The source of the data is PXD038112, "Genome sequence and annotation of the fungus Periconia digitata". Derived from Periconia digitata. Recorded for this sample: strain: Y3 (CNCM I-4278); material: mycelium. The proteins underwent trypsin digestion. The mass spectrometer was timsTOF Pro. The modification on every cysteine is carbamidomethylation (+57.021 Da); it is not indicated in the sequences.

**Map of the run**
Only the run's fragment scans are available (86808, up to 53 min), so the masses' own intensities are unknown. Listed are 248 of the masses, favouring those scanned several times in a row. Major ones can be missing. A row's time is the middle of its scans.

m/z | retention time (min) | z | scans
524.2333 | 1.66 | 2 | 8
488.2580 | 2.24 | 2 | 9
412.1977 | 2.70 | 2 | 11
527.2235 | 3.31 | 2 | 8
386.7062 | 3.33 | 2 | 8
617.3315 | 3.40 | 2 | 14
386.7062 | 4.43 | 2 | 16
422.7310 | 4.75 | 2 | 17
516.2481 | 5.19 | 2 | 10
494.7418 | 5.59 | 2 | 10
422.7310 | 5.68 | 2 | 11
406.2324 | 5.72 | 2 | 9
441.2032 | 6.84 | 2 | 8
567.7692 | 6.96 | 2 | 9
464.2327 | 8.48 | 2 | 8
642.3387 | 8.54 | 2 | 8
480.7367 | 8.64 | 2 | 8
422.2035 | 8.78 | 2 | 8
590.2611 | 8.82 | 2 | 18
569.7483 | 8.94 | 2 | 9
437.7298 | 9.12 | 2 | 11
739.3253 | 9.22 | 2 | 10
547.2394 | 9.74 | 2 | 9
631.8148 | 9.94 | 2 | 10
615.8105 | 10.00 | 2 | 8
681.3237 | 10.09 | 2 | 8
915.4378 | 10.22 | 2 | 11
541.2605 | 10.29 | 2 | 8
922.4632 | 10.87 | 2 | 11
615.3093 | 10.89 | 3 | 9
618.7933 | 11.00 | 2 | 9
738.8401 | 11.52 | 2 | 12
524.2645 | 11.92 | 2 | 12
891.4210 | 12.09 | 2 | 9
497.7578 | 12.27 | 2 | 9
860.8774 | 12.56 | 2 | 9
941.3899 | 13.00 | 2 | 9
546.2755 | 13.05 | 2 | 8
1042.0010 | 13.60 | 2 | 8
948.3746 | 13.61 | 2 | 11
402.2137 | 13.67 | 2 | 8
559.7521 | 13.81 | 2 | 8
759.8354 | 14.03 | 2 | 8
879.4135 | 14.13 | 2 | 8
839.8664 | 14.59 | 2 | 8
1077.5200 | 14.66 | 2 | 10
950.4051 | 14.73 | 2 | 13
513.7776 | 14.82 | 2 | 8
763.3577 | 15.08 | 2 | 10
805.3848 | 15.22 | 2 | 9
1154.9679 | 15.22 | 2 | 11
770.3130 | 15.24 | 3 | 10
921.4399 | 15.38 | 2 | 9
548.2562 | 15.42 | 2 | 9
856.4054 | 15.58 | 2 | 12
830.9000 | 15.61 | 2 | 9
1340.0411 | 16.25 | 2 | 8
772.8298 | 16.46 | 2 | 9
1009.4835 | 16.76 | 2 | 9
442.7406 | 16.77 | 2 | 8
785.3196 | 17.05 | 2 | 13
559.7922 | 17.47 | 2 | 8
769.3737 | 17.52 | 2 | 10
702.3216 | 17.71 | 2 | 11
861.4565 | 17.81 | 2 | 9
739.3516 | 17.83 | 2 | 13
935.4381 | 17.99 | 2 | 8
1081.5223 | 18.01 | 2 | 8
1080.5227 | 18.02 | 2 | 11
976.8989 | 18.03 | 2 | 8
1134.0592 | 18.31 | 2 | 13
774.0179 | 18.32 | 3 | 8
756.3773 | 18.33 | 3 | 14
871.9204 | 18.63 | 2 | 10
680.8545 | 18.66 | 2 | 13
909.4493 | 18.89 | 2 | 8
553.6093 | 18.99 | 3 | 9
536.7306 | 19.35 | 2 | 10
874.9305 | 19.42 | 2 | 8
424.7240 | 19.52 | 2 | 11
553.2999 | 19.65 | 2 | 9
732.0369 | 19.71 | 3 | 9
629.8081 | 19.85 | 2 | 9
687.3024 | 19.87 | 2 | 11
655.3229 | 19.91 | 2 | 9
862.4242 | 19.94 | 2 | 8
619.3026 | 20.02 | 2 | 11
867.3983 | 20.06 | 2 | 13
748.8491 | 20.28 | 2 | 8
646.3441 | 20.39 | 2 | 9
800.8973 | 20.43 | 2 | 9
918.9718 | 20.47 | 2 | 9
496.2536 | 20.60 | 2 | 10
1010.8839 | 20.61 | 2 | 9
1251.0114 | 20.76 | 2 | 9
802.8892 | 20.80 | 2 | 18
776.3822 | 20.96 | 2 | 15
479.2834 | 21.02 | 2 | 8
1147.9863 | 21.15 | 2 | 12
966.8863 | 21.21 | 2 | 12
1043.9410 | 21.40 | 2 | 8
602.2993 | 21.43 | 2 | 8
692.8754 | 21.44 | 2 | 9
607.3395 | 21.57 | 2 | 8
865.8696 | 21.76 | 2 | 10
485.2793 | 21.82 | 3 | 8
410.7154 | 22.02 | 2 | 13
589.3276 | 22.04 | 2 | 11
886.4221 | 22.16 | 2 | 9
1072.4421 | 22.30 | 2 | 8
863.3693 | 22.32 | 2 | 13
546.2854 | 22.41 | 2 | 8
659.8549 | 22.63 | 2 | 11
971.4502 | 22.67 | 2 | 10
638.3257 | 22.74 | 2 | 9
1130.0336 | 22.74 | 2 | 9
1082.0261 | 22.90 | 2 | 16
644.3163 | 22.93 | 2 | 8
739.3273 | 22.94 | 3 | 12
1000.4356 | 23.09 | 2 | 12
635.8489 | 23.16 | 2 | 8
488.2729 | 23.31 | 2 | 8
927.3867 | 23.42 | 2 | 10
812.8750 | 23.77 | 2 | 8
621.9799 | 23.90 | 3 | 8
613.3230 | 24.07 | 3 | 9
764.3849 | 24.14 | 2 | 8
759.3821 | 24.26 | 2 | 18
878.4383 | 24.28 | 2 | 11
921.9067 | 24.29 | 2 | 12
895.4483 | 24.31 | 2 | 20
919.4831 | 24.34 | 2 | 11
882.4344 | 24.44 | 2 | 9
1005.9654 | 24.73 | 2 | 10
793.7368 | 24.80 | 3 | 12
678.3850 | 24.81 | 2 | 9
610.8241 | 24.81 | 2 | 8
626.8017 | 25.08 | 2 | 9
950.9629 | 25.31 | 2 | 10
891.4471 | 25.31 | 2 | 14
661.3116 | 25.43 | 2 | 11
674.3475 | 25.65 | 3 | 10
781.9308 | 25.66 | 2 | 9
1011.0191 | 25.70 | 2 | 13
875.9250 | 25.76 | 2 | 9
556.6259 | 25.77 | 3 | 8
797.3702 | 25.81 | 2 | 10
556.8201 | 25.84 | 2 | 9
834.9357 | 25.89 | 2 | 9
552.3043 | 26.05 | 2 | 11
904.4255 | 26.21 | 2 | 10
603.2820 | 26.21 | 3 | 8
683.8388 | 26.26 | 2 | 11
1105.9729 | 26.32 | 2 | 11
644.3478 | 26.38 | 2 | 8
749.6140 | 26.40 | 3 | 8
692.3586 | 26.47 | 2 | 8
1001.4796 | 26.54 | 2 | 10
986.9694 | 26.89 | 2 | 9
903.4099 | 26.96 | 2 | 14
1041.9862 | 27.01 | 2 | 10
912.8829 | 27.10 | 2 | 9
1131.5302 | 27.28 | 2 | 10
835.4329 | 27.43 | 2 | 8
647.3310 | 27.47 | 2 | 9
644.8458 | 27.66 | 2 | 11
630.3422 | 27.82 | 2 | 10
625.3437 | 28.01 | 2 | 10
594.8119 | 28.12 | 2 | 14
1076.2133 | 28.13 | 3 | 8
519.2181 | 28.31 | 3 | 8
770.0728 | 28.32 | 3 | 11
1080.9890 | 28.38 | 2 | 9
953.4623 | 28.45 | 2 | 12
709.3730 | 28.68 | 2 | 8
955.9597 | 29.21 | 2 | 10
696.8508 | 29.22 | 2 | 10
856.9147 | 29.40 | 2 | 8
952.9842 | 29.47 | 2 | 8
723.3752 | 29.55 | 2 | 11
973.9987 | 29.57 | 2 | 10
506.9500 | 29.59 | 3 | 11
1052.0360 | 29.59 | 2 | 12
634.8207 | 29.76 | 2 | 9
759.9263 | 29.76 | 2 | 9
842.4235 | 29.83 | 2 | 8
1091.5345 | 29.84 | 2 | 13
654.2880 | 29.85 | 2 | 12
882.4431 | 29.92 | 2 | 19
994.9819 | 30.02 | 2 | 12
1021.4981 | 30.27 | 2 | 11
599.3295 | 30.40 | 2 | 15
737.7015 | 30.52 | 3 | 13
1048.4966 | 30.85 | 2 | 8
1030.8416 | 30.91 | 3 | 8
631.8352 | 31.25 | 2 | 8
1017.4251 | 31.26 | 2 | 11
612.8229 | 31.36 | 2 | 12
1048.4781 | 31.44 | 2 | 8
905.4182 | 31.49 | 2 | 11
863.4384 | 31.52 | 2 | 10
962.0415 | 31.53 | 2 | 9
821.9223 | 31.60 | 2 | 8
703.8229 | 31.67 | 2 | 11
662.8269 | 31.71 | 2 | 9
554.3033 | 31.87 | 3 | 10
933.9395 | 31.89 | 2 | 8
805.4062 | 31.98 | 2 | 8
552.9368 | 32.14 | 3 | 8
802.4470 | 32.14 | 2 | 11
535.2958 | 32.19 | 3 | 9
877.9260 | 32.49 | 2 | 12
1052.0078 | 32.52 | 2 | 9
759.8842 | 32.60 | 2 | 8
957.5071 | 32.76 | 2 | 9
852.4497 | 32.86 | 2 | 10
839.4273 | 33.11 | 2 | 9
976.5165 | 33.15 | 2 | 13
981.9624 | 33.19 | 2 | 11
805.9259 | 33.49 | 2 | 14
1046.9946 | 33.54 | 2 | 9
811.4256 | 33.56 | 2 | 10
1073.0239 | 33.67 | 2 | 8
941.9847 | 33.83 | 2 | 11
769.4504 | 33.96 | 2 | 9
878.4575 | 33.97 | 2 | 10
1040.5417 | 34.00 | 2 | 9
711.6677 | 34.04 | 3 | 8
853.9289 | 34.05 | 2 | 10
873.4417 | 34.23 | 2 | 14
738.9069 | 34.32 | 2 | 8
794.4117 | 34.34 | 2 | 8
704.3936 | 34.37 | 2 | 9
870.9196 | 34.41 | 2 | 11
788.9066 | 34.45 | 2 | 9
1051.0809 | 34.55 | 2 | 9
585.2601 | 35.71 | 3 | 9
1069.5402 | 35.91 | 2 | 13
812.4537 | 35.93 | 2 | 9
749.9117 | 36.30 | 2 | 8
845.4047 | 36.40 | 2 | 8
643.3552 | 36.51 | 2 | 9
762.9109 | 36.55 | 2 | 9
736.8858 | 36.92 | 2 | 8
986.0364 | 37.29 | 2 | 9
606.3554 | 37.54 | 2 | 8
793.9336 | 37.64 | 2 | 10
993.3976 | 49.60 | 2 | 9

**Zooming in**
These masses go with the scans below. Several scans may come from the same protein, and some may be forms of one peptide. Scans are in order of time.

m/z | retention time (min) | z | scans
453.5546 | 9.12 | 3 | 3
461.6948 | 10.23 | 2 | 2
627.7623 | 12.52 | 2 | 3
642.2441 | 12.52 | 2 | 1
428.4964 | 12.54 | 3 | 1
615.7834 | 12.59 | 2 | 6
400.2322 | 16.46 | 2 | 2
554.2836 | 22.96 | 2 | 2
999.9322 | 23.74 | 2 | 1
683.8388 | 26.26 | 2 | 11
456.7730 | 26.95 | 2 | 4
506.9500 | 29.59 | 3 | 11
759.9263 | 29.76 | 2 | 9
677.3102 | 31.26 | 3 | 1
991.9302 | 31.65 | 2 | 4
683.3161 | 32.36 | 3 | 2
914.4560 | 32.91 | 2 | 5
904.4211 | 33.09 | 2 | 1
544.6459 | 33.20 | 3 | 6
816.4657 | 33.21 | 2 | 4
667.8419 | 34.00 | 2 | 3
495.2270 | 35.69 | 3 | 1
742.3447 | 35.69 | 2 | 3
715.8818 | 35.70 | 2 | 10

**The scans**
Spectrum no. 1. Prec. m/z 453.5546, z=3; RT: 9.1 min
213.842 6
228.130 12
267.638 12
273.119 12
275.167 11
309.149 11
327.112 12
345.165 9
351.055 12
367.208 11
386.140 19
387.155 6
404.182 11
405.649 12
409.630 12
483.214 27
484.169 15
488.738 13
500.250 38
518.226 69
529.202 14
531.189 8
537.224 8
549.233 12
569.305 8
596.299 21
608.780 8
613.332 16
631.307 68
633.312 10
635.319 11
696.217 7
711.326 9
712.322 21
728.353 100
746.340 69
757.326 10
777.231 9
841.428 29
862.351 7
Interpretation: KEQNIDLNNDR
Confidence: 99%
Protein: Iron-sulfur cluster biogenesis chaperone, mitochondrial (PDIGIT_LOCUS10318, A0A9W4UK86)
Fragment annotation: y3 = 404.182 | y4 = 518.226 | y5 = 631.307 | y6 = 746.340 | b4 = 500.250 | b5 = 613.332 | b6 = 728.353 | b7 = 841.428 | y2-NH3 = 273.119 | y3-NH3 = 387.155 | b4-NH3 = 483.214 | b5-NH3 = 596.299 | b6-NH3 = 711.326 | internal NI = 228.130

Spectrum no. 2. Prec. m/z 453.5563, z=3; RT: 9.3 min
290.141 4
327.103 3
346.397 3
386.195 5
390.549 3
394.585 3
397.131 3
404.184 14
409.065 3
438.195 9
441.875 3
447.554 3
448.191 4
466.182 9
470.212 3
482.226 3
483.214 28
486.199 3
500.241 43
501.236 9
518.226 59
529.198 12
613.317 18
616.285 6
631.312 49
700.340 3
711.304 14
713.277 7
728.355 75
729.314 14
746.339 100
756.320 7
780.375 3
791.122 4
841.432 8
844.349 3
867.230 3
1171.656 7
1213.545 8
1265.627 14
Same precursor as scan 1 and at about the same time. Recurring here: that scan's b4, b5, b6, b7, y3, y4, y5 and y6.
Interpretation: KEQNIDLNNDR
Confidence: 99%
Protein: Iron-sulfur cluster biogenesis chaperone, mitochondrial (PDIGIT_LOCUS10318, A0A9W4UK86)
Fragment annotation: y2 = 290.141 | y3 = 404.184 | y4 = 518.226 | y5 = 631.312 | y6 = 746.339 | b3 = 386.195 | b4 = 500.241 | b5 = 613.317 | b6 = 728.355 | b7 = 841.432 | y6-NH3 = 729.314 | y10-NH3 = 1213.545 | b4-H2O = 482.226 | b4-NH3 = 483.214 | parent-H2O^3 = 447.554

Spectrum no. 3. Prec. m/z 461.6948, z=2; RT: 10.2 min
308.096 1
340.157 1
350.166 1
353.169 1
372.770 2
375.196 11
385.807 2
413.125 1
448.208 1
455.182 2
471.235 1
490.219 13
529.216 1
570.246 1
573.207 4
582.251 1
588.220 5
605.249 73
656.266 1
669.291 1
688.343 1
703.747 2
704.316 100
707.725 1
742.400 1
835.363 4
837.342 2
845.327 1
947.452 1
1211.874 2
Interpretation: SMVDDAER
Confidence: 99%
Protein: Iron-sulfur cluster biogenesis chaperone, mitochondrial (PDIGIT_LOCUS10318, A0A9W4UK86)
Fragment annotation: y3 = 375.196 | y4 = 490.219 | y5 = 605.249 | y6 = 704.316 | y7 = 835.363 | y5-NH3 = 588.220

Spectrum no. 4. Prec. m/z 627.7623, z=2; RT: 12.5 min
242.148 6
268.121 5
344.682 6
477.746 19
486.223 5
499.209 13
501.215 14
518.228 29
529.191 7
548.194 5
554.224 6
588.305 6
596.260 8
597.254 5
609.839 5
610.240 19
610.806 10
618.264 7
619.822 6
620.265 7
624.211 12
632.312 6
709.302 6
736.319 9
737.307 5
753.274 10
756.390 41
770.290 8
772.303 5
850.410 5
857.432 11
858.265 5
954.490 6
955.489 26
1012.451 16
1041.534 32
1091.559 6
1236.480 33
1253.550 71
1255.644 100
Interpretation: no confident match

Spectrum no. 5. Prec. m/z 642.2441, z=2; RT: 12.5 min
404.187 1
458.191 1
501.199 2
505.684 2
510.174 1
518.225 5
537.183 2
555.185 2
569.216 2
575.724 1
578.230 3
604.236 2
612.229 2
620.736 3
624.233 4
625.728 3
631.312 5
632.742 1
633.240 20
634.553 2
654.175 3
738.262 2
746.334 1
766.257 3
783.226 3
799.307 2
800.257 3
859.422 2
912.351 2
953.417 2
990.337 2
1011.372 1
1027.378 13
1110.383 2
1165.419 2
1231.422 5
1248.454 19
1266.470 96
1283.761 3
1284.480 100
Interpretation: EQNIDLNNDR + an iron(III) ion in place of three protons (+52.911 Da) (site open)
Confidence: 40%
Protein: Iron-sulfur cluster biogenesis chaperone, mitochondrial (PDIGIT_LOCUS10318, A0A9W4UK86), if the peptide is right
Fragment annotation: y3 = 404.187 | y4 = 518.225 | y5 = 631.312 | y6 = 746.334 | y7 = 859.422 | b6 = 766.257 | y4-NH3 = 501.199 | a6 = 738.262 | parent-H2O^2 = 633.240

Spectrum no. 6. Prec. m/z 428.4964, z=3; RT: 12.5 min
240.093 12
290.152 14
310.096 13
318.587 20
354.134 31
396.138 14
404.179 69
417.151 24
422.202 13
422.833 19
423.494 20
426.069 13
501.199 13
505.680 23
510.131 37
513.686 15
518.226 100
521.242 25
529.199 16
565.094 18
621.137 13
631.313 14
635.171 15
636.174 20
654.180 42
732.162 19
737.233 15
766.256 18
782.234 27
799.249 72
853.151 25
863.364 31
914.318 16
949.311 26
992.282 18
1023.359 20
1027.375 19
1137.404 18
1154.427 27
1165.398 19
Compared with scan 1, the neutral mass is about 75.17 Da lighter. Shared peaks include that scan's y3, y4 and y5. Shifted by that mass: scan 1's b7 to 766.256 (b6 here).
Interpretation: EQNIDLNNDR, carrying an iron(III) ion in place of three protons (+52.911 Da) at an undetermined site
Confidence: 90%
Protein: Iron-sulfur cluster biogenesis chaperone, mitochondrial (PDIGIT_LOCUS10318, A0A9W4UK86)
Fragment annotation: y3 = 404.179 | y4 = 518.226 | y5 = 631.313 | y6 = 799.249 | y8^2 = 513.686 | y9 = 1154.427 | b6 = 766.256 | y4-NH3 = 501.199 | y6-NH3 = 782.234 | y9-NH3 = 1137.404 | b2-H2O = 240.093 | b3-H2O = 354.134 | b5-H2O = 635.171

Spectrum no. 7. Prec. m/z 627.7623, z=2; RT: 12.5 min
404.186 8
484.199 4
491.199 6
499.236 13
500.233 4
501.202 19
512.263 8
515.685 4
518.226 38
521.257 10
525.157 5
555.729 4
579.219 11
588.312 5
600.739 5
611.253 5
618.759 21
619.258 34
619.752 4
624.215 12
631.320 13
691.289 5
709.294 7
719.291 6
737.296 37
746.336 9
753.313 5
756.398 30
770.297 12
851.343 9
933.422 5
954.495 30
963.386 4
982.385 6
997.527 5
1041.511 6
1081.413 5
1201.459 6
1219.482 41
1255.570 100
Interpretation: EQNIDLNNDR, carrying an aluminium ion in place of three protons (+23.958 Da) at an undetermined site
Confidence: 40%
Protein: Iron-sulfur cluster biogenesis chaperone, mitochondrial (PDIGIT_LOCUS10318, A0A9W4UK86), if the peptide is right
Fragment annotation: y3 = 404.186 | y4 = 518.226 | y5 = 631.320 | y6 = 770.297 | b5 = 624.215 | b6 = 737.296 | b7 = 851.343 | y4-NH3 = 501.202 | b6-H2O = 719.291 | parent-H2O^2 = 618.759 | parent-NH3^2 = 619.258

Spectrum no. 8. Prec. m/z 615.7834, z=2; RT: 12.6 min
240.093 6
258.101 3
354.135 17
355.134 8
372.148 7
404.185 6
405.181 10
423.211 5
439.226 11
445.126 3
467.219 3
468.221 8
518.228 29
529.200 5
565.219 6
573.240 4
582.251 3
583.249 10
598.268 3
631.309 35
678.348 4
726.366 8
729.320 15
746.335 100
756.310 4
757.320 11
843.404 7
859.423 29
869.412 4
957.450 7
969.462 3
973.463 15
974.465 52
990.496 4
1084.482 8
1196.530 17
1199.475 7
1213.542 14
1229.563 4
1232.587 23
Relative to scan 6, this peptide measures about 52.92 Da lighter. Shared peaks include that scan's y3, y4 and y5. Moved by the same mass: scan 6's y6 to 746.335.
Interpretation: EQNIDLNNDR
Confidence: 99%
Protein: Iron-sulfur cluster biogenesis chaperone, mitochondrial (PDIGIT_LOCUS10318, A0A9W4UK86)
Fragment annotation: y3 = 404.185 | y4 = 518.228 | y5 = 631.309 | y6 = 746.335 | y7 = 859.423 | y8 = 973.463 | b3 = 372.148 | y9-NH3 = 1084.482 | b2-H2O = 240.093 | b3-H2O = 354.135 | b4-H2O = 467.219 | b5-H2O = 582.251

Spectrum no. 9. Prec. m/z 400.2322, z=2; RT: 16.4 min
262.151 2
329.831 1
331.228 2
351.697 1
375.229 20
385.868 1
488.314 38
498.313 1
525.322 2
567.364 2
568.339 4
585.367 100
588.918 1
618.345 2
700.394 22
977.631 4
Interpretation: VDPLISR
Confidence: 99%
Protein: Iron-sulfur cluster biogenesis chaperone, mitochondrial (PDIGIT_LOCUS10318, A0A9W4UK86)
Fragment annotation: y2 = 262.151 | y3 = 375.229 | y4 = 488.314 | y5 = 585.367 | y6 = 700.394 | y5-H2O = 567.364 | y5-NH3 = 568.339

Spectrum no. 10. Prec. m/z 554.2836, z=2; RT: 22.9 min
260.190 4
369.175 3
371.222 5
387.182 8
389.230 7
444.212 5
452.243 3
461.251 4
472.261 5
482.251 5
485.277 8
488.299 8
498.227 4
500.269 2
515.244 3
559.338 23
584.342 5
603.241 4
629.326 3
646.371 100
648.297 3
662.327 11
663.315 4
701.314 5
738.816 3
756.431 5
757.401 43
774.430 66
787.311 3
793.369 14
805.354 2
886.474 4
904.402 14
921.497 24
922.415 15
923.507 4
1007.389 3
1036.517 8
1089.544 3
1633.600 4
Interpretation: ADFQSAVEIK
Confidence: 99%
Protein: Iron-sulfur cluster biogenesis chaperone, mitochondrial (PDIGIT_LOCUS10318, A0A9W4UK86)
Fragment annotation: y2 = 260.190 | y3 = 389.230 | y4 = 488.299 | y5 = 559.338 | y6 = 646.371 | y7 = 774.430 | y8 = 921.497 | y8^2 = 461.251 | y9 = 1036.517 | y3-H2O = 371.222 | y7-NH3 = 757.401 | y8-H2O^2 = 452.243 | b6-NH3 = 603.241 | b7-H2O = 701.314 | internal SAVE = 387.182

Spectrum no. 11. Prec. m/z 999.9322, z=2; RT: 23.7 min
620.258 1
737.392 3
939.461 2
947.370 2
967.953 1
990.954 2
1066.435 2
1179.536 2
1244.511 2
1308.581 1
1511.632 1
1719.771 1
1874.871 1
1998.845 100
Interpretation: SGSGLSDSEIQSM(ox)VDDAER
Confidence: 60%
Protein: Iron-sulfur cluster biogenesis chaperone, mitochondrial (PDIGIT_LOCUS10318, A0A9W4UK86), if the peptide is right
Fragment annotation: y9 = 1066.435 | y10 = 1179.536 | y11 = 1308.581 | parent = 1998.845

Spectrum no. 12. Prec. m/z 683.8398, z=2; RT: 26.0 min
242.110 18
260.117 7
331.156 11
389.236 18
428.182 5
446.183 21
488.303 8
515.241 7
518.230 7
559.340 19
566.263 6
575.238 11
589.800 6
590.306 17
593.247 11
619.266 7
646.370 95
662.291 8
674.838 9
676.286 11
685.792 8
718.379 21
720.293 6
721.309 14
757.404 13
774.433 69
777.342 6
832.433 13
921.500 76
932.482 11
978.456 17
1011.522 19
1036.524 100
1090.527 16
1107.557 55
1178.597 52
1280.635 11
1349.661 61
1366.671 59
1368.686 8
Compared with scan 10, the neutral mass is about 259.11 Da heavier. Shared peaks include scan 10's y3, y4, y5, y6, y7, y8 and y9.
Interpretation: STAADFQSAVEIK
Confidence: 99%
Protein: Iron-sulfur cluster biogenesis chaperone, mitochondrial (PDIGIT_LOCUS10318, A0A9W4UK86)
Fragment annotation: y3 = 389.236 | y4 = 488.303 | y5 = 559.340 | y6 = 646.370 | y7 = 774.433 | y8 = 921.500 | y9 = 1036.524 | y10 = 1107.557 | y11 = 1178.597 | y11^2 = 589.800 | b4 = 331.156 | b5 = 446.183 | b6 = 593.247 | b7 = 721.309 | b10 = 978.456 | y7-NH3 = 757.404 | y10-NH3 = 1090.527 | b3-H2O = 242.110 | b6-H2O = 575.238 | parent-H2O^2 = 674.838 | parent = 1366.671

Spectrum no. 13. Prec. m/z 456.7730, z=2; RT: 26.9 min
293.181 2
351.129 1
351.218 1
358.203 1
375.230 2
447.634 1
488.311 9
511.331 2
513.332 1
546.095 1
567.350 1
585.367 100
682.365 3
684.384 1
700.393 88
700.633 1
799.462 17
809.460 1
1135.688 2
Against scan 9, the neutral mass is about 113.08 Da heavier. Recurring here: that scan's y3, y4, y5 and y6.
Interpretation: LVDPLISR
Confidence: 99%
Protein: Iron-sulfur cluster biogenesis chaperone, mitochondrial (PDIGIT_LOCUS10318, A0A9W4UK86)
Fragment annotation: y3 = 375.230 | y4 = 488.311 | y5 = 585.367 | y6 = 700.393 | y7 = 799.462 | y3-NH3 = 358.203 | y5-H2O = 567.350

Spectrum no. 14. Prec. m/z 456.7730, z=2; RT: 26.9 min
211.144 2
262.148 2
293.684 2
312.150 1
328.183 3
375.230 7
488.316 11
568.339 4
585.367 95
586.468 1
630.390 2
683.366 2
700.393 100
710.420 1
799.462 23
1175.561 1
The same precursor as scan 13 and at about the same time. The peaks in common include scan 13's y3, y4, y5, y6 and y7.
Interpretation: LVDPLISR
Confidence: 99%
Protein: Iron-sulfur cluster biogenesis chaperone, mitochondrial (PDIGIT_LOCUS10318, A0A9W4UK86)
Fragment annotation: y2 = 262.148 | y3 = 375.230 | y4 = 488.316 | y5 = 585.367 | y6 = 700.393 | y7 = 799.462 | b3 = 328.183 | y5-NH3 = 568.339 | y6-NH3 = 683.366 | internal PL = 211.144 | internal VDP = 312.150

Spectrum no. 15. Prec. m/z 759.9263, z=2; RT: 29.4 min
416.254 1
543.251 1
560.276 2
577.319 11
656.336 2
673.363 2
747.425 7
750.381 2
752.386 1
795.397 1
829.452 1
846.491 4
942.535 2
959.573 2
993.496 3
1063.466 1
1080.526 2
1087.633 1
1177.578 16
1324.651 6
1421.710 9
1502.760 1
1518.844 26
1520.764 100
Interpretation: LGNFQLVGIPPAHR
Confidence: 90%
Protein: Iron-sulfur cluster biogenesis chaperone, mitochondrial (PDIGIT_LOCUS10318, A0A9W4UK86)
Fragment annotation: y5 = 577.319 | y7 = 747.425 | y8 = 846.491 | y9 = 959.573 | y10 = 1087.633 | b5 = 560.276 | b6 = 673.363 | b8 = 829.452 | b9 = 942.535 | b5-NH3 = 543.251 | b6-NH3 = 656.336 | parent = 1518.844

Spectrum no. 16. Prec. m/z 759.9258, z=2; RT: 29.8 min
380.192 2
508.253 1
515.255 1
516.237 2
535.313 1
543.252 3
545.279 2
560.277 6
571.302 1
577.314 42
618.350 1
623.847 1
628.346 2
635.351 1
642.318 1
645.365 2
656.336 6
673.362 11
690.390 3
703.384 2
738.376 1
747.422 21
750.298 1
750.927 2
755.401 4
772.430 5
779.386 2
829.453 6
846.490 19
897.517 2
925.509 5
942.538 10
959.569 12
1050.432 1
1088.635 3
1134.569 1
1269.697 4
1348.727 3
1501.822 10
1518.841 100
The same precursor as scan 15 and at about the same time. The peaks in common include that scan's b5, b6, b8, b9, y5, y7, y8 and y9.
Interpretation: LGNFQLVGIPPAHR
Confidence: 99%
Protein: Iron-sulfur cluster biogenesis chaperone, mitochondrial (PDIGIT_LOCUS10318, A0A9W4UK86)
Fragment annotation: y5 = 577.314 | y6 = 690.390 | y7 = 747.422 | y8 = 846.490 | y9 = 959.569 | y12 = 1348.727 | y13^2 = 703.384 | b5 = 560.277 | b6 = 673.362 | b7 = 772.430 | b8 = 829.453 | b9 = 942.538 | b5-NH3 = 543.252 | b6-NH3 = 656.336 | b7-NH3 = 755.401 | b9-NH3 = 925.509 | a6 = 645.365 | parent-H2O^2 = 750.927 | parent = 1518.841

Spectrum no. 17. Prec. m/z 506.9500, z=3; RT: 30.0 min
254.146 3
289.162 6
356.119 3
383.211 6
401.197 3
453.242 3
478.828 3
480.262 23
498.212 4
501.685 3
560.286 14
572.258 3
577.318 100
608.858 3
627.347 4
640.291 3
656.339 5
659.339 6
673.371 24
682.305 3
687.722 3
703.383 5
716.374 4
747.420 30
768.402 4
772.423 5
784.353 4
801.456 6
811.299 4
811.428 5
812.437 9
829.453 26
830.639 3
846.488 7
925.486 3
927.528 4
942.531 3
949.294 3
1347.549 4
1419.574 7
Same neutral mass as scan 16, at another charge and at about the same time. The peaks in common include that scan's b6, b7, b8, b9, y5, y7, y8 and y13^2.
Interpretation: LGNFQLVGIPPAHR
Confidence: 99%
Protein: Iron-sulfur cluster biogenesis chaperone, mitochondrial (PDIGIT_LOCUS10318, A0A9W4UK86)
Fragment annotation: y3 = 383.211 | y4 = 480.262 | y5 = 577.318 | y5^2 = 289.162 | y7 = 747.420 | y8 = 846.488 | y13^2 = 703.383 | b5 = 560.286 | b6 = 673.371 | b7 = 772.423 | b8 = 829.453 | b9 = 942.531 | b6-NH3 = 656.339 | b8-H2O = 811.428 | b8-NH3 = 812.437 | a8 = 801.456

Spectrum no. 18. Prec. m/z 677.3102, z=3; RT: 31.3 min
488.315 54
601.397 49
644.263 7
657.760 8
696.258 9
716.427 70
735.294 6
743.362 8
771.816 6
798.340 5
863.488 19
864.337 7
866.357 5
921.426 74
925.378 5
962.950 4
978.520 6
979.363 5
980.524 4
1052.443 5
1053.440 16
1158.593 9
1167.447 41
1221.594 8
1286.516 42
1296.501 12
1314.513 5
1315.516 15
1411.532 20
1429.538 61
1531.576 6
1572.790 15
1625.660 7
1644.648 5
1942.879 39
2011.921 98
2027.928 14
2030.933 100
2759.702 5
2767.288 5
Interpretation: STN(-nh3)GDTHLGGEDFDITLVR
Confidence: 70%
Protein: Iron-sulfur cluster biogenesis chaperone, mitochondrial (PDIGIT_LOCUS10318, A0A9W4UK86), if the peptide is right
Fragment annotation: y4 = 488.315 | y5 = 601.397 | y6 = 716.427 | y7 = 863.488 | y8 = 978.520 | y11 = 1221.594 | y14 = 1572.790 | y17^2 = 921.426 | y18 = 1942.879 | b7 = 696.258 | b9 = 866.357 | b12 = 1167.447 | b13 = 1314.513 | b13^2 = 657.760 | b14 = 1429.538 | b15^2 = 771.816 | y18-H2O^2 = 962.950 | b13-H2O = 1296.501 | b14-H2O = 1411.532 | b16-H2O = 1625.660 | a13 = 1286.516

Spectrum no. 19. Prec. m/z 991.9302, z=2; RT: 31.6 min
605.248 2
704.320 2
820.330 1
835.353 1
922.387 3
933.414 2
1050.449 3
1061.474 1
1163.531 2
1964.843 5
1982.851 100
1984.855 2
Against scan 3, this peptide measures about 1060.47 Da heavier. Shared peaks include scan 3's y5, y6 and y7.
Interpretation: SGSGLSDSEIQSMVDDAER
Confidence: 90%
Protein: Iron-sulfur cluster biogenesis chaperone, mitochondrial (PDIGIT_LOCUS10318, A0A9W4UK86)
Fragment annotation: y5 = 605.248 | y6 = 704.320 | y7 = 835.353 | y8 = 922.387 | y9 = 1050.449 | y10 = 1163.531 | b9 = 820.330 | b10 = 933.414 | b11 = 1061.474 | parent = 1982.851

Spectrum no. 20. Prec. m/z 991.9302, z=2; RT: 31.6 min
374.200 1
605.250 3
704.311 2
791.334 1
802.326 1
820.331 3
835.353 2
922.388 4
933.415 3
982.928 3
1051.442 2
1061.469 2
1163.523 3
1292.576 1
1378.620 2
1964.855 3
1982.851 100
Same precursor as scan 19 and at about the same time. Shared peaks include that scan's b9, b10, b11, y5, y6, y7, y8 and y10.
Interpretation: SGSGLSDSEIQSMVDDAER
Confidence: 90%
Protein: Iron-sulfur cluster biogenesis chaperone, mitochondrial (PDIGIT_LOCUS10318, A0A9W4UK86)
Fragment annotation: y5 = 605.250 | y6 = 704.311 | y7 = 835.353 | y8 = 922.388 | y10 = 1163.523 | y11 = 1292.576 | y14^2 = 791.334 | b9 = 820.331 | b10 = 933.415 | b11 = 1061.469 | b14 = 1378.620 | b9-H2O = 802.326 | parent-H2O^2 = 982.928 | parent = 1982.851

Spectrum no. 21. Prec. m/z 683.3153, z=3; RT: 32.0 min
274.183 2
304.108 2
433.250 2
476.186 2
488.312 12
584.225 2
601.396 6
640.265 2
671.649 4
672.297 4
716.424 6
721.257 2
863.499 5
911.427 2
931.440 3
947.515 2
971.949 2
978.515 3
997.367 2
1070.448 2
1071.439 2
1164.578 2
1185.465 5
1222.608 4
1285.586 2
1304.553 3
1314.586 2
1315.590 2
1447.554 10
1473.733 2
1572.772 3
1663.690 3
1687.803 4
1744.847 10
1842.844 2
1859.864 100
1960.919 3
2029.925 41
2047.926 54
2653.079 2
Interpretation: STN(deam)GDTHLGGEDFDITLVR
Confidence: 95%
Protein: Iron-sulfur cluster biogenesis chaperone, mitochondrial (PDIGIT_LOCUS10318, A0A9W4UK86)
Fragment annotation: y2 = 274.183 | y4 = 488.312 | y5 = 601.396 | y6 = 716.424 | y7 = 863.499 | y8 = 978.515 | y10 = 1164.578 | y14 = 1572.772 | y15 = 1687.803 | y16 = 1744.847 | y17 = 1859.864 | y18 = 1960.919 | b3 = 304.108 | b11 = 1070.448 | b12 = 1185.465 | b14 = 1447.554 | y17-NH3 = 1842.844 | y18-H2O^2 = 971.949 | b12-H2O^2 = 584.225 | parent = 2047.926

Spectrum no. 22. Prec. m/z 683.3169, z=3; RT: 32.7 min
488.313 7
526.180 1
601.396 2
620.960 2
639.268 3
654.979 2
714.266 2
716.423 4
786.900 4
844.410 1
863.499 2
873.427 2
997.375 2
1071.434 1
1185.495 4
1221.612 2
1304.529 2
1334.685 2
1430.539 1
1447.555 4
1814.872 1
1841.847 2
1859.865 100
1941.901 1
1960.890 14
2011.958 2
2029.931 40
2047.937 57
Same precursor as scan 21. The peaks in common include that scan's b14, y4, y5, y6, y7, y17 and y18.
Interpretation: STN(deam)GDTHLGGEDFDITLVR
Confidence: 85%
Protein: Iron-sulfur cluster biogenesis chaperone, mitochondrial (PDIGIT_LOCUS10318, A0A9W4UK86)
Fragment annotation: y4 = 488.313 | y5 = 601.396 | y6 = 716.423 | y7 = 863.499 | y11 = 1221.612 | y12 = 1334.685 | y14^2 = 786.900 | y15^2 = 844.410 | y17 = 1859.865 | y18 = 1960.890 | b7 = 714.266 | b14 = 1447.555 | y17-H2O = 1841.847 | b14-NH3 = 1430.539 | parent = 2047.937

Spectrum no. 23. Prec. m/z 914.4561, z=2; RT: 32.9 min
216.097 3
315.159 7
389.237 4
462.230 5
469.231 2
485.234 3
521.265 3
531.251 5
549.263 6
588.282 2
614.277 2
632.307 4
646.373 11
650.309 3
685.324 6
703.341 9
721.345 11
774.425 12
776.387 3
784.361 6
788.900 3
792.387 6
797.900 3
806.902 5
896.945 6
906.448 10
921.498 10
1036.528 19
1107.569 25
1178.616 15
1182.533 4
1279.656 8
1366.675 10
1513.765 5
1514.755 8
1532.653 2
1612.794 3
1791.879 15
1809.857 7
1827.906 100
Against scan 12, the neutral mass is about 461.23 Da heavier. Recurring here: scan 12's y3, y6, y7, y8, y9, y10 and y11. Shifted by that mass: that scan's b4 to 792.387 (b8 here), b7 to 1182.533 (b11 here).
Interpretation: SQVFSTAADFQSAVEIK
Confidence: 99%
Protein: Iron-sulfur cluster biogenesis chaperone, mitochondrial (PDIGIT_LOCUS10318, A0A9W4UK86)
Fragment annotation: y3 = 389.237 | y6 = 646.373 | y7 = 774.425 | y8 = 921.498 | y9 = 1036.528 | y10 = 1107.569 | y11 = 1178.616 | y12 = 1279.656 | y13 = 1366.675 | y14 = 1513.765 | y15 = 1612.794 | y15^2 = 806.902 | b2 = 216.097 | b3 = 315.159 | b4 = 462.230 | b5 = 549.263 | b6 = 650.309 | b7 = 721.345 | b8 = 792.387 | b11 = 1182.533 | y15-H2O^2 = 797.900 | b5-H2O = 531.251 | b6-H2O = 632.307 | b7-H2O = 703.341 | a5 = 521.265 | parent = 1827.906

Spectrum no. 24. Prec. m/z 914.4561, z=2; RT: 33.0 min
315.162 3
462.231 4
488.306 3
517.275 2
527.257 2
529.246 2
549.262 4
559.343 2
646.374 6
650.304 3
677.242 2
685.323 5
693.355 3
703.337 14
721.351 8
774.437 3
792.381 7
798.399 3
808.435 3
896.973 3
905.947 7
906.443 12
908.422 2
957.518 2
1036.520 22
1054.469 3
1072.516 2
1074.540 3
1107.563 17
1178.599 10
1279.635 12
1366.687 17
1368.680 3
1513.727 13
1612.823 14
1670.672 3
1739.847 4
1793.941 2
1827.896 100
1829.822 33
Same precursor as scan 23 and at about the same time. Recurring here: that scan's y6, y7, y9, y10, y11, y12, y13 and y15.
Interpretation: SQVFSTAADFQSAVEIK
Confidence: 99%
Protein: Iron-sulfur cluster biogenesis chaperone, mitochondrial (PDIGIT_LOCUS10318, A0A9W4UK86)
Fragment annotation: y4 = 488.306 | y5 = 559.343 | y6 = 646.374 | y7 = 774.437 | y9 = 1036.520 | y10 = 1107.563 | y11 = 1178.599 | y12 = 1279.635 | y13 = 1366.687 | y14 = 1513.727 | y15 = 1612.823 | b3 = 315.162 | b4 = 462.231 | b5 = 549.262 | b6 = 650.304 | b7 = 721.351 | b8 = 792.381 | b10 = 1054.469 | y15-NH3^2 = 798.399 | b7-H2O = 703.337 | a7 = 693.355 | parent-NH3^2 = 905.947 | parent = 1827.896 | parent-NH3^2 iso1 = 906.443

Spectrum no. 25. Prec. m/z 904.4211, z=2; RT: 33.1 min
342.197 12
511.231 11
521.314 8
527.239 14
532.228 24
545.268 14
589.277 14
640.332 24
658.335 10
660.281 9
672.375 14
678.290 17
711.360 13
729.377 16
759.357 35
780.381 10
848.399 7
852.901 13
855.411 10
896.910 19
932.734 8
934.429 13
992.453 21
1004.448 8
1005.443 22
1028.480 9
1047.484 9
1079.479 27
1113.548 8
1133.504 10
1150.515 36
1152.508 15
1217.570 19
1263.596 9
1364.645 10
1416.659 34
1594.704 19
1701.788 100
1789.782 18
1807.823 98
Interpretation: DQSITIASGSGLSDSEIQ
Confidence: 90%
Protein: Iron-sulfur cluster biogenesis chaperone, mitochondrial (PDIGIT_LOCUS10318, A0A9W4UK86)
Fragment annotation: y6 = 678.290 | y8 = 848.399 | y10 = 992.453 | y11 = 1079.479 | y12 = 1150.515 | y13 = 1263.596 | y14 = 1364.645 | b6 = 658.335 | b7 = 729.377 | y6-H2O = 660.281 | y12-NH3 = 1133.504 | b5-H2O = 527.239 | b6-H2O = 640.332 | b7-H2O = 711.360 | b9-H2O = 855.411 | b12-NH3 = 1113.548

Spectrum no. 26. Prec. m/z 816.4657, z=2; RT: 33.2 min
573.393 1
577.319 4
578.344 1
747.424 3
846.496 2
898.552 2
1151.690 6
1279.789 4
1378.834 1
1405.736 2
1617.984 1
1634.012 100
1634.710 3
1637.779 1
Against scan 15, the neutral mass is about 113.08 Da heavier. Recurring here: scan 15's y5, y7 and y8.
Interpretation: LLGNFQLVGIPPAHR
Confidence: 60%
Protein: Iron-sulfur cluster biogenesis chaperone, mitochondrial (PDIGIT_LOCUS10318, A0A9W4UK86), if the peptide is right
Fragment annotation: y5 = 577.319 | y7 = 747.424 | y8 = 846.496

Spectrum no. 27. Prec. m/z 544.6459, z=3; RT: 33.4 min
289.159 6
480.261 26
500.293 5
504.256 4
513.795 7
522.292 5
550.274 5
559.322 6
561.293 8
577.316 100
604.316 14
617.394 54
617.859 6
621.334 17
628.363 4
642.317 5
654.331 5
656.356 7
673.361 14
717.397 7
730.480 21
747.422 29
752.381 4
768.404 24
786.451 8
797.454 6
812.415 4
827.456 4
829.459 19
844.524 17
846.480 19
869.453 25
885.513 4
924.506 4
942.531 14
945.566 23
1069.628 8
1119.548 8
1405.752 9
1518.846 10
Compared with scan 15, this peptide measures about 113.08 Da heavier. Shared peaks include scan 15's y5, y7 and y8. Moved by the same mass: that scan's b5 to 673.361 (b6 here), b6 to 786.451 (b7 here), b8 to 942.531 (b9 here).
Interpretation: LLGNFQLVGIPPAHR
Confidence: 99%
Protein: Iron-sulfur cluster biogenesis chaperone, mitochondrial (PDIGIT_LOCUS10318, A0A9W4UK86)
Fragment annotation: y4 = 480.261 | y5 = 577.316 | y5^2 = 289.159 | y7 = 747.422 | y8 = 846.480 | y11^2 = 617.859 | y13 = 1405.752 | y14 = 1518.846 | b6 = 673.361 | b7 = 786.451 | b8 = 885.513 | b9 = 942.531 | y8-NH3 = 829.459 | b9-H2O = 924.506

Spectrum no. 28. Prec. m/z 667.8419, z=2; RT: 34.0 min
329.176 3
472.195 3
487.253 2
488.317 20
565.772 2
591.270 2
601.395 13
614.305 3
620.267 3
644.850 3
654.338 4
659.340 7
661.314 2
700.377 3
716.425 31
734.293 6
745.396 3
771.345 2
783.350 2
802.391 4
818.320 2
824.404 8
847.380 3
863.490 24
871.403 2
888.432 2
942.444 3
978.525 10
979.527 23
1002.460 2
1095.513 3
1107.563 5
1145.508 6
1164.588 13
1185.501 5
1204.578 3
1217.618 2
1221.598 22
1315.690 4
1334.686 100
Relative to scan 21, the neutral mass is about 713.25 Da lighter. Shared peaks include that scan's y4, y5, y6, y7, y8 and y10. Moved by the same mass: scan 21's b14 to 734.293 (b7 here).
Interpretation: LGGEDFDITLVR
Confidence: 99%
Protein: Iron-sulfur cluster biogenesis chaperone, mitochondrial (PDIGIT_LOCUS10318, A0A9W4UK86)
Fragment annotation: y4 = 488.317 | y5 = 601.395 | y6 = 716.425 | y7 = 863.490 | y8 = 978.525 | y9 = 1107.563 | y10 = 1164.588 | y11 = 1221.598 | b5 = 472.195 | b7 = 734.293 | b8 = 847.380 | y11-NH3 = 1204.578 | parent-NH3^2 = 659.340 | parent = 1334.686

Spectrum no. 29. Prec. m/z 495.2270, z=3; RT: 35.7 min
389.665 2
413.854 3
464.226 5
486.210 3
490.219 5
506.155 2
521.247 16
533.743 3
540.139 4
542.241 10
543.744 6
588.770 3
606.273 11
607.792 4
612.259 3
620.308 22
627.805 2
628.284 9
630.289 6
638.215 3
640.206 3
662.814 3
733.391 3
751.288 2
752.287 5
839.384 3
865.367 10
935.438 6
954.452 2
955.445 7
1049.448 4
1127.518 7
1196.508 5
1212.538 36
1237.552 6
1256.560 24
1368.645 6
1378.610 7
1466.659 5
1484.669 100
Interpretation: DIQEVILVGGMTR plus an iron(III) ion in place of three protons (+52.911 Da), site not determined
Confidence: 90%
Protein: Iron-sulfur cluster biogenesis chaperone, mitochondrial (PDIGIT_LOCUS10318, A0A9W4UK86)
Fragment annotation: y4 = 464.226 | y5 = 521.247 | y6 = 620.308 | y7 = 733.391 | y10 = 1127.518 | y11^2 = 628.284 | y12 = 1368.645 | b6 = 751.288 | y11-H2O = 1237.552

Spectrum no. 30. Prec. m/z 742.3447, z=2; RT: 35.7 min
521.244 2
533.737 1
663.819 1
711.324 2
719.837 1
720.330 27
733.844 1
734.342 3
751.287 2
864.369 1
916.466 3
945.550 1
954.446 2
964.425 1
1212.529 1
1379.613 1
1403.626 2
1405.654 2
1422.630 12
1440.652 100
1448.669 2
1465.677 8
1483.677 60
Interpretation: DIQEVILVGGMTR plus an iron(III) ion in place of three protons (+52.911 Da), site not determined
Confidence: 40%
Protein: Iron-sulfur cluster biogenesis chaperone, mitochondrial (PDIGIT_LOCUS10318, A0A9W4UK86), if the peptide is right
Fragment annotation: y5 = 521.244 | y9 = 945.550 | b6 = 751.287 | b7 = 864.369 | parent-NH3^2 = 733.844 | parent = 1483.677

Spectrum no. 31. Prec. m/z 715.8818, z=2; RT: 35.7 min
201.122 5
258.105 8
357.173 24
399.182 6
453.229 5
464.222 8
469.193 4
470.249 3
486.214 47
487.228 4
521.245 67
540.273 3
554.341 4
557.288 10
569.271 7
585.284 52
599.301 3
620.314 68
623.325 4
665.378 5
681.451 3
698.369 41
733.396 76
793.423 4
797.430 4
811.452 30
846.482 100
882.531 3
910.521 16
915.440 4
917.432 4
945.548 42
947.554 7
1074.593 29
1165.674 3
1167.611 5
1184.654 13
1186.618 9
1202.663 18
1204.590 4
Relative to scan 29, the neutral mass is about 52.91 Da lighter. Shared peaks include that scan's y4, y5, y6 and y7. Moved by the same mass: that scan's b6 to 698.369, y10 to 1074.593.
Interpretation: DIQEVILVGGMTR
Confidence: 99%
Protein: Iron-sulfur cluster biogenesis chaperone, mitochondrial (PDIGIT_LOCUS10318, A0A9W4UK86)
Fragment annotation: y4 = 464.222 | y5 = 521.245 | y6 = 620.314 | y7 = 733.396 | y8 = 846.482 | y9 = 945.548 | y10 = 1074.593 | y11 = 1202.663 | b3 = 357.173 | b4 = 486.214 | b5 = 585.284 | b6 = 698.369 | b7 = 811.452 | b8 = 910.521 | y11-H2O = 1184.654 | b4-NH3 = 469.193 | a2 = 201.122 | a5 = 557.288 | internal QE = 258.105

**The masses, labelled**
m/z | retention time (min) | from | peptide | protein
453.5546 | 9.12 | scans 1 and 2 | KEQNIDLNNDR | Iron-sulfur cluster biogenesis chaperone, mitochondrial (A0A9W4UK86)
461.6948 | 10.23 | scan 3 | SMVDDAER | Iron-sulfur cluster biogenesis chaperone, mitochondrial (A0A9W4UK86)
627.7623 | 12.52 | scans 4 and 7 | EQNIDLNNDR + an aluminium ion in place of three protons (+23.958 Da) (site open) (only a guess) | Iron-sulfur cluster biogenesis chaperone, mitochondrial (A0A9W4UK86), if the peptide is right
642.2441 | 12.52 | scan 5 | EQNIDLNNDR and an iron(III) ion in place of three protons (+52.911 Da), position not fixed by the fragments (only a guess) | Iron-sulfur cluster biogenesis chaperone, mitochondrial (A0A9W4UK86), if the peptide is right
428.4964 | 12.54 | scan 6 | EQNIDLNNDR, carrying an iron(III) ion in place of three protons (+52.911 Da) at an undetermined site | Iron-sulfur cluster biogenesis chaperone, mitochondrial (A0A9W4UK86)
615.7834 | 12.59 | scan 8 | EQNIDLNNDR | Iron-sulfur cluster biogenesis chaperone, mitochondrial (A0A9W4UK86)
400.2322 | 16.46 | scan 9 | VDPLISR | Iron-sulfur cluster biogenesis chaperone, mitochondrial (A0A9W4UK86)
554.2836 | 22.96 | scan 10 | ADFQSAVEIK | Iron-sulfur cluster biogenesis chaperone, mitochondrial (A0A9W4UK86)
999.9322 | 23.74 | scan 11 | SGSGLSDSEIQSM(ox)VDDAER (uncertain) | Iron-sulfur cluster biogenesis chaperone, mitochondrial (A0A9W4UK86), if the peptide is right
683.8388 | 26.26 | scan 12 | STAADFQSAVEIK | Iron-sulfur cluster biogenesis chaperone, mitochondrial (A0A9W4UK86)
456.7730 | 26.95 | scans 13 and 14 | LVDPLISR | Iron-sulfur cluster biogenesis chaperone, mitochondrial (A0A9W4UK86)
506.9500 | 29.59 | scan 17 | LGNFQLVGIPPAHR | Iron-sulfur cluster biogenesis chaperone, mitochondrial (A0A9W4UK86)
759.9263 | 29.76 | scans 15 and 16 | LGNFQLVGIPPAHR | Iron-sulfur cluster biogenesis chaperone, mitochondrial (A0A9W4UK86)
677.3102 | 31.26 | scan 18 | STN(-nh3)GDTHLGGEDFDITLVR (uncertain) | Iron-sulfur cluster biogenesis chaperone, mitochondrial (A0A9W4UK86), if the peptide is right
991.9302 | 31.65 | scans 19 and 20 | SGSGLSDSEIQSMVDDAER | Iron-sulfur cluster biogenesis chaperone, mitochondrial (A0A9W4UK86)
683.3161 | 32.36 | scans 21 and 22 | STN(deam)GDTHLGGEDFDITLVR | Iron-sulfur cluster biogenesis chaperone, mitochondrial (A0A9W4UK86)
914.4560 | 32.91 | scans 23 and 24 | SQVFSTAADFQSAVEIK | Iron-sulfur cluster biogenesis chaperone, mitochondrial (A0A9W4UK86)
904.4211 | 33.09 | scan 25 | DQSITIASGSGLSDSEIQ | Iron-sulfur cluster biogenesis chaperone, mitochondrial (A0A9W4UK86)
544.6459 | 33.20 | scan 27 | LLGNFQLVGIPPAHR | Iron-sulfur cluster biogenesis chaperone, mitochondrial (A0A9W4UK86)
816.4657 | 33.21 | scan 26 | LLGNFQLVGIPPAHR (uncertain) | Iron-sulfur cluster biogenesis chaperone, mitochondrial (A0A9W4UK86), if the peptide is right
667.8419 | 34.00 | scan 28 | LGGEDFDITLVR | Iron-sulfur cluster biogenesis chaperone, mitochondrial (A0A9W4UK86)
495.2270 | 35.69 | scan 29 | DIQEVILVGGMTR + an iron(III) ion in place of three protons (+52.911 Da) (site open) | Iron-sulfur cluster biogenesis chaperone, mitochondrial (A0A9W4UK86)
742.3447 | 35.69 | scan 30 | DIQEVILVGGMTR, carrying an iron(III) ion in place of three protons (+52.911 Da) at an undetermined site (only a guess) | Iron-sulfur cluster biogenesis chaperone, mitochondrial (A0A9W4UK86), if the peptide is right
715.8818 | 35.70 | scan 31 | DIQEVILVGGMTR | Iron-sulfur cluster biogenesis chaperone, mitochondrial (A0A9W4UK86)

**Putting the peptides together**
- Scans 1, 2, 3, 6, 8, 9, 10, 12, 13, 14, 15, 16, 17, 19, 20, 21, 22, 23, 24, 25, 27, 28, 29 and 31: 15 peptides of Iron-sulfur cluster biogenesis chaperone, mitochondrial (PDIGIT_LOCUS10318, A0A9W4UK86). These scans cover residues 261-279, 287-297, 349-356, 374-386, 464-480, 494-508 and 537-562 of its 675 residues. Scans 5, 7, 11, 18, 26 and 30 may belong here too.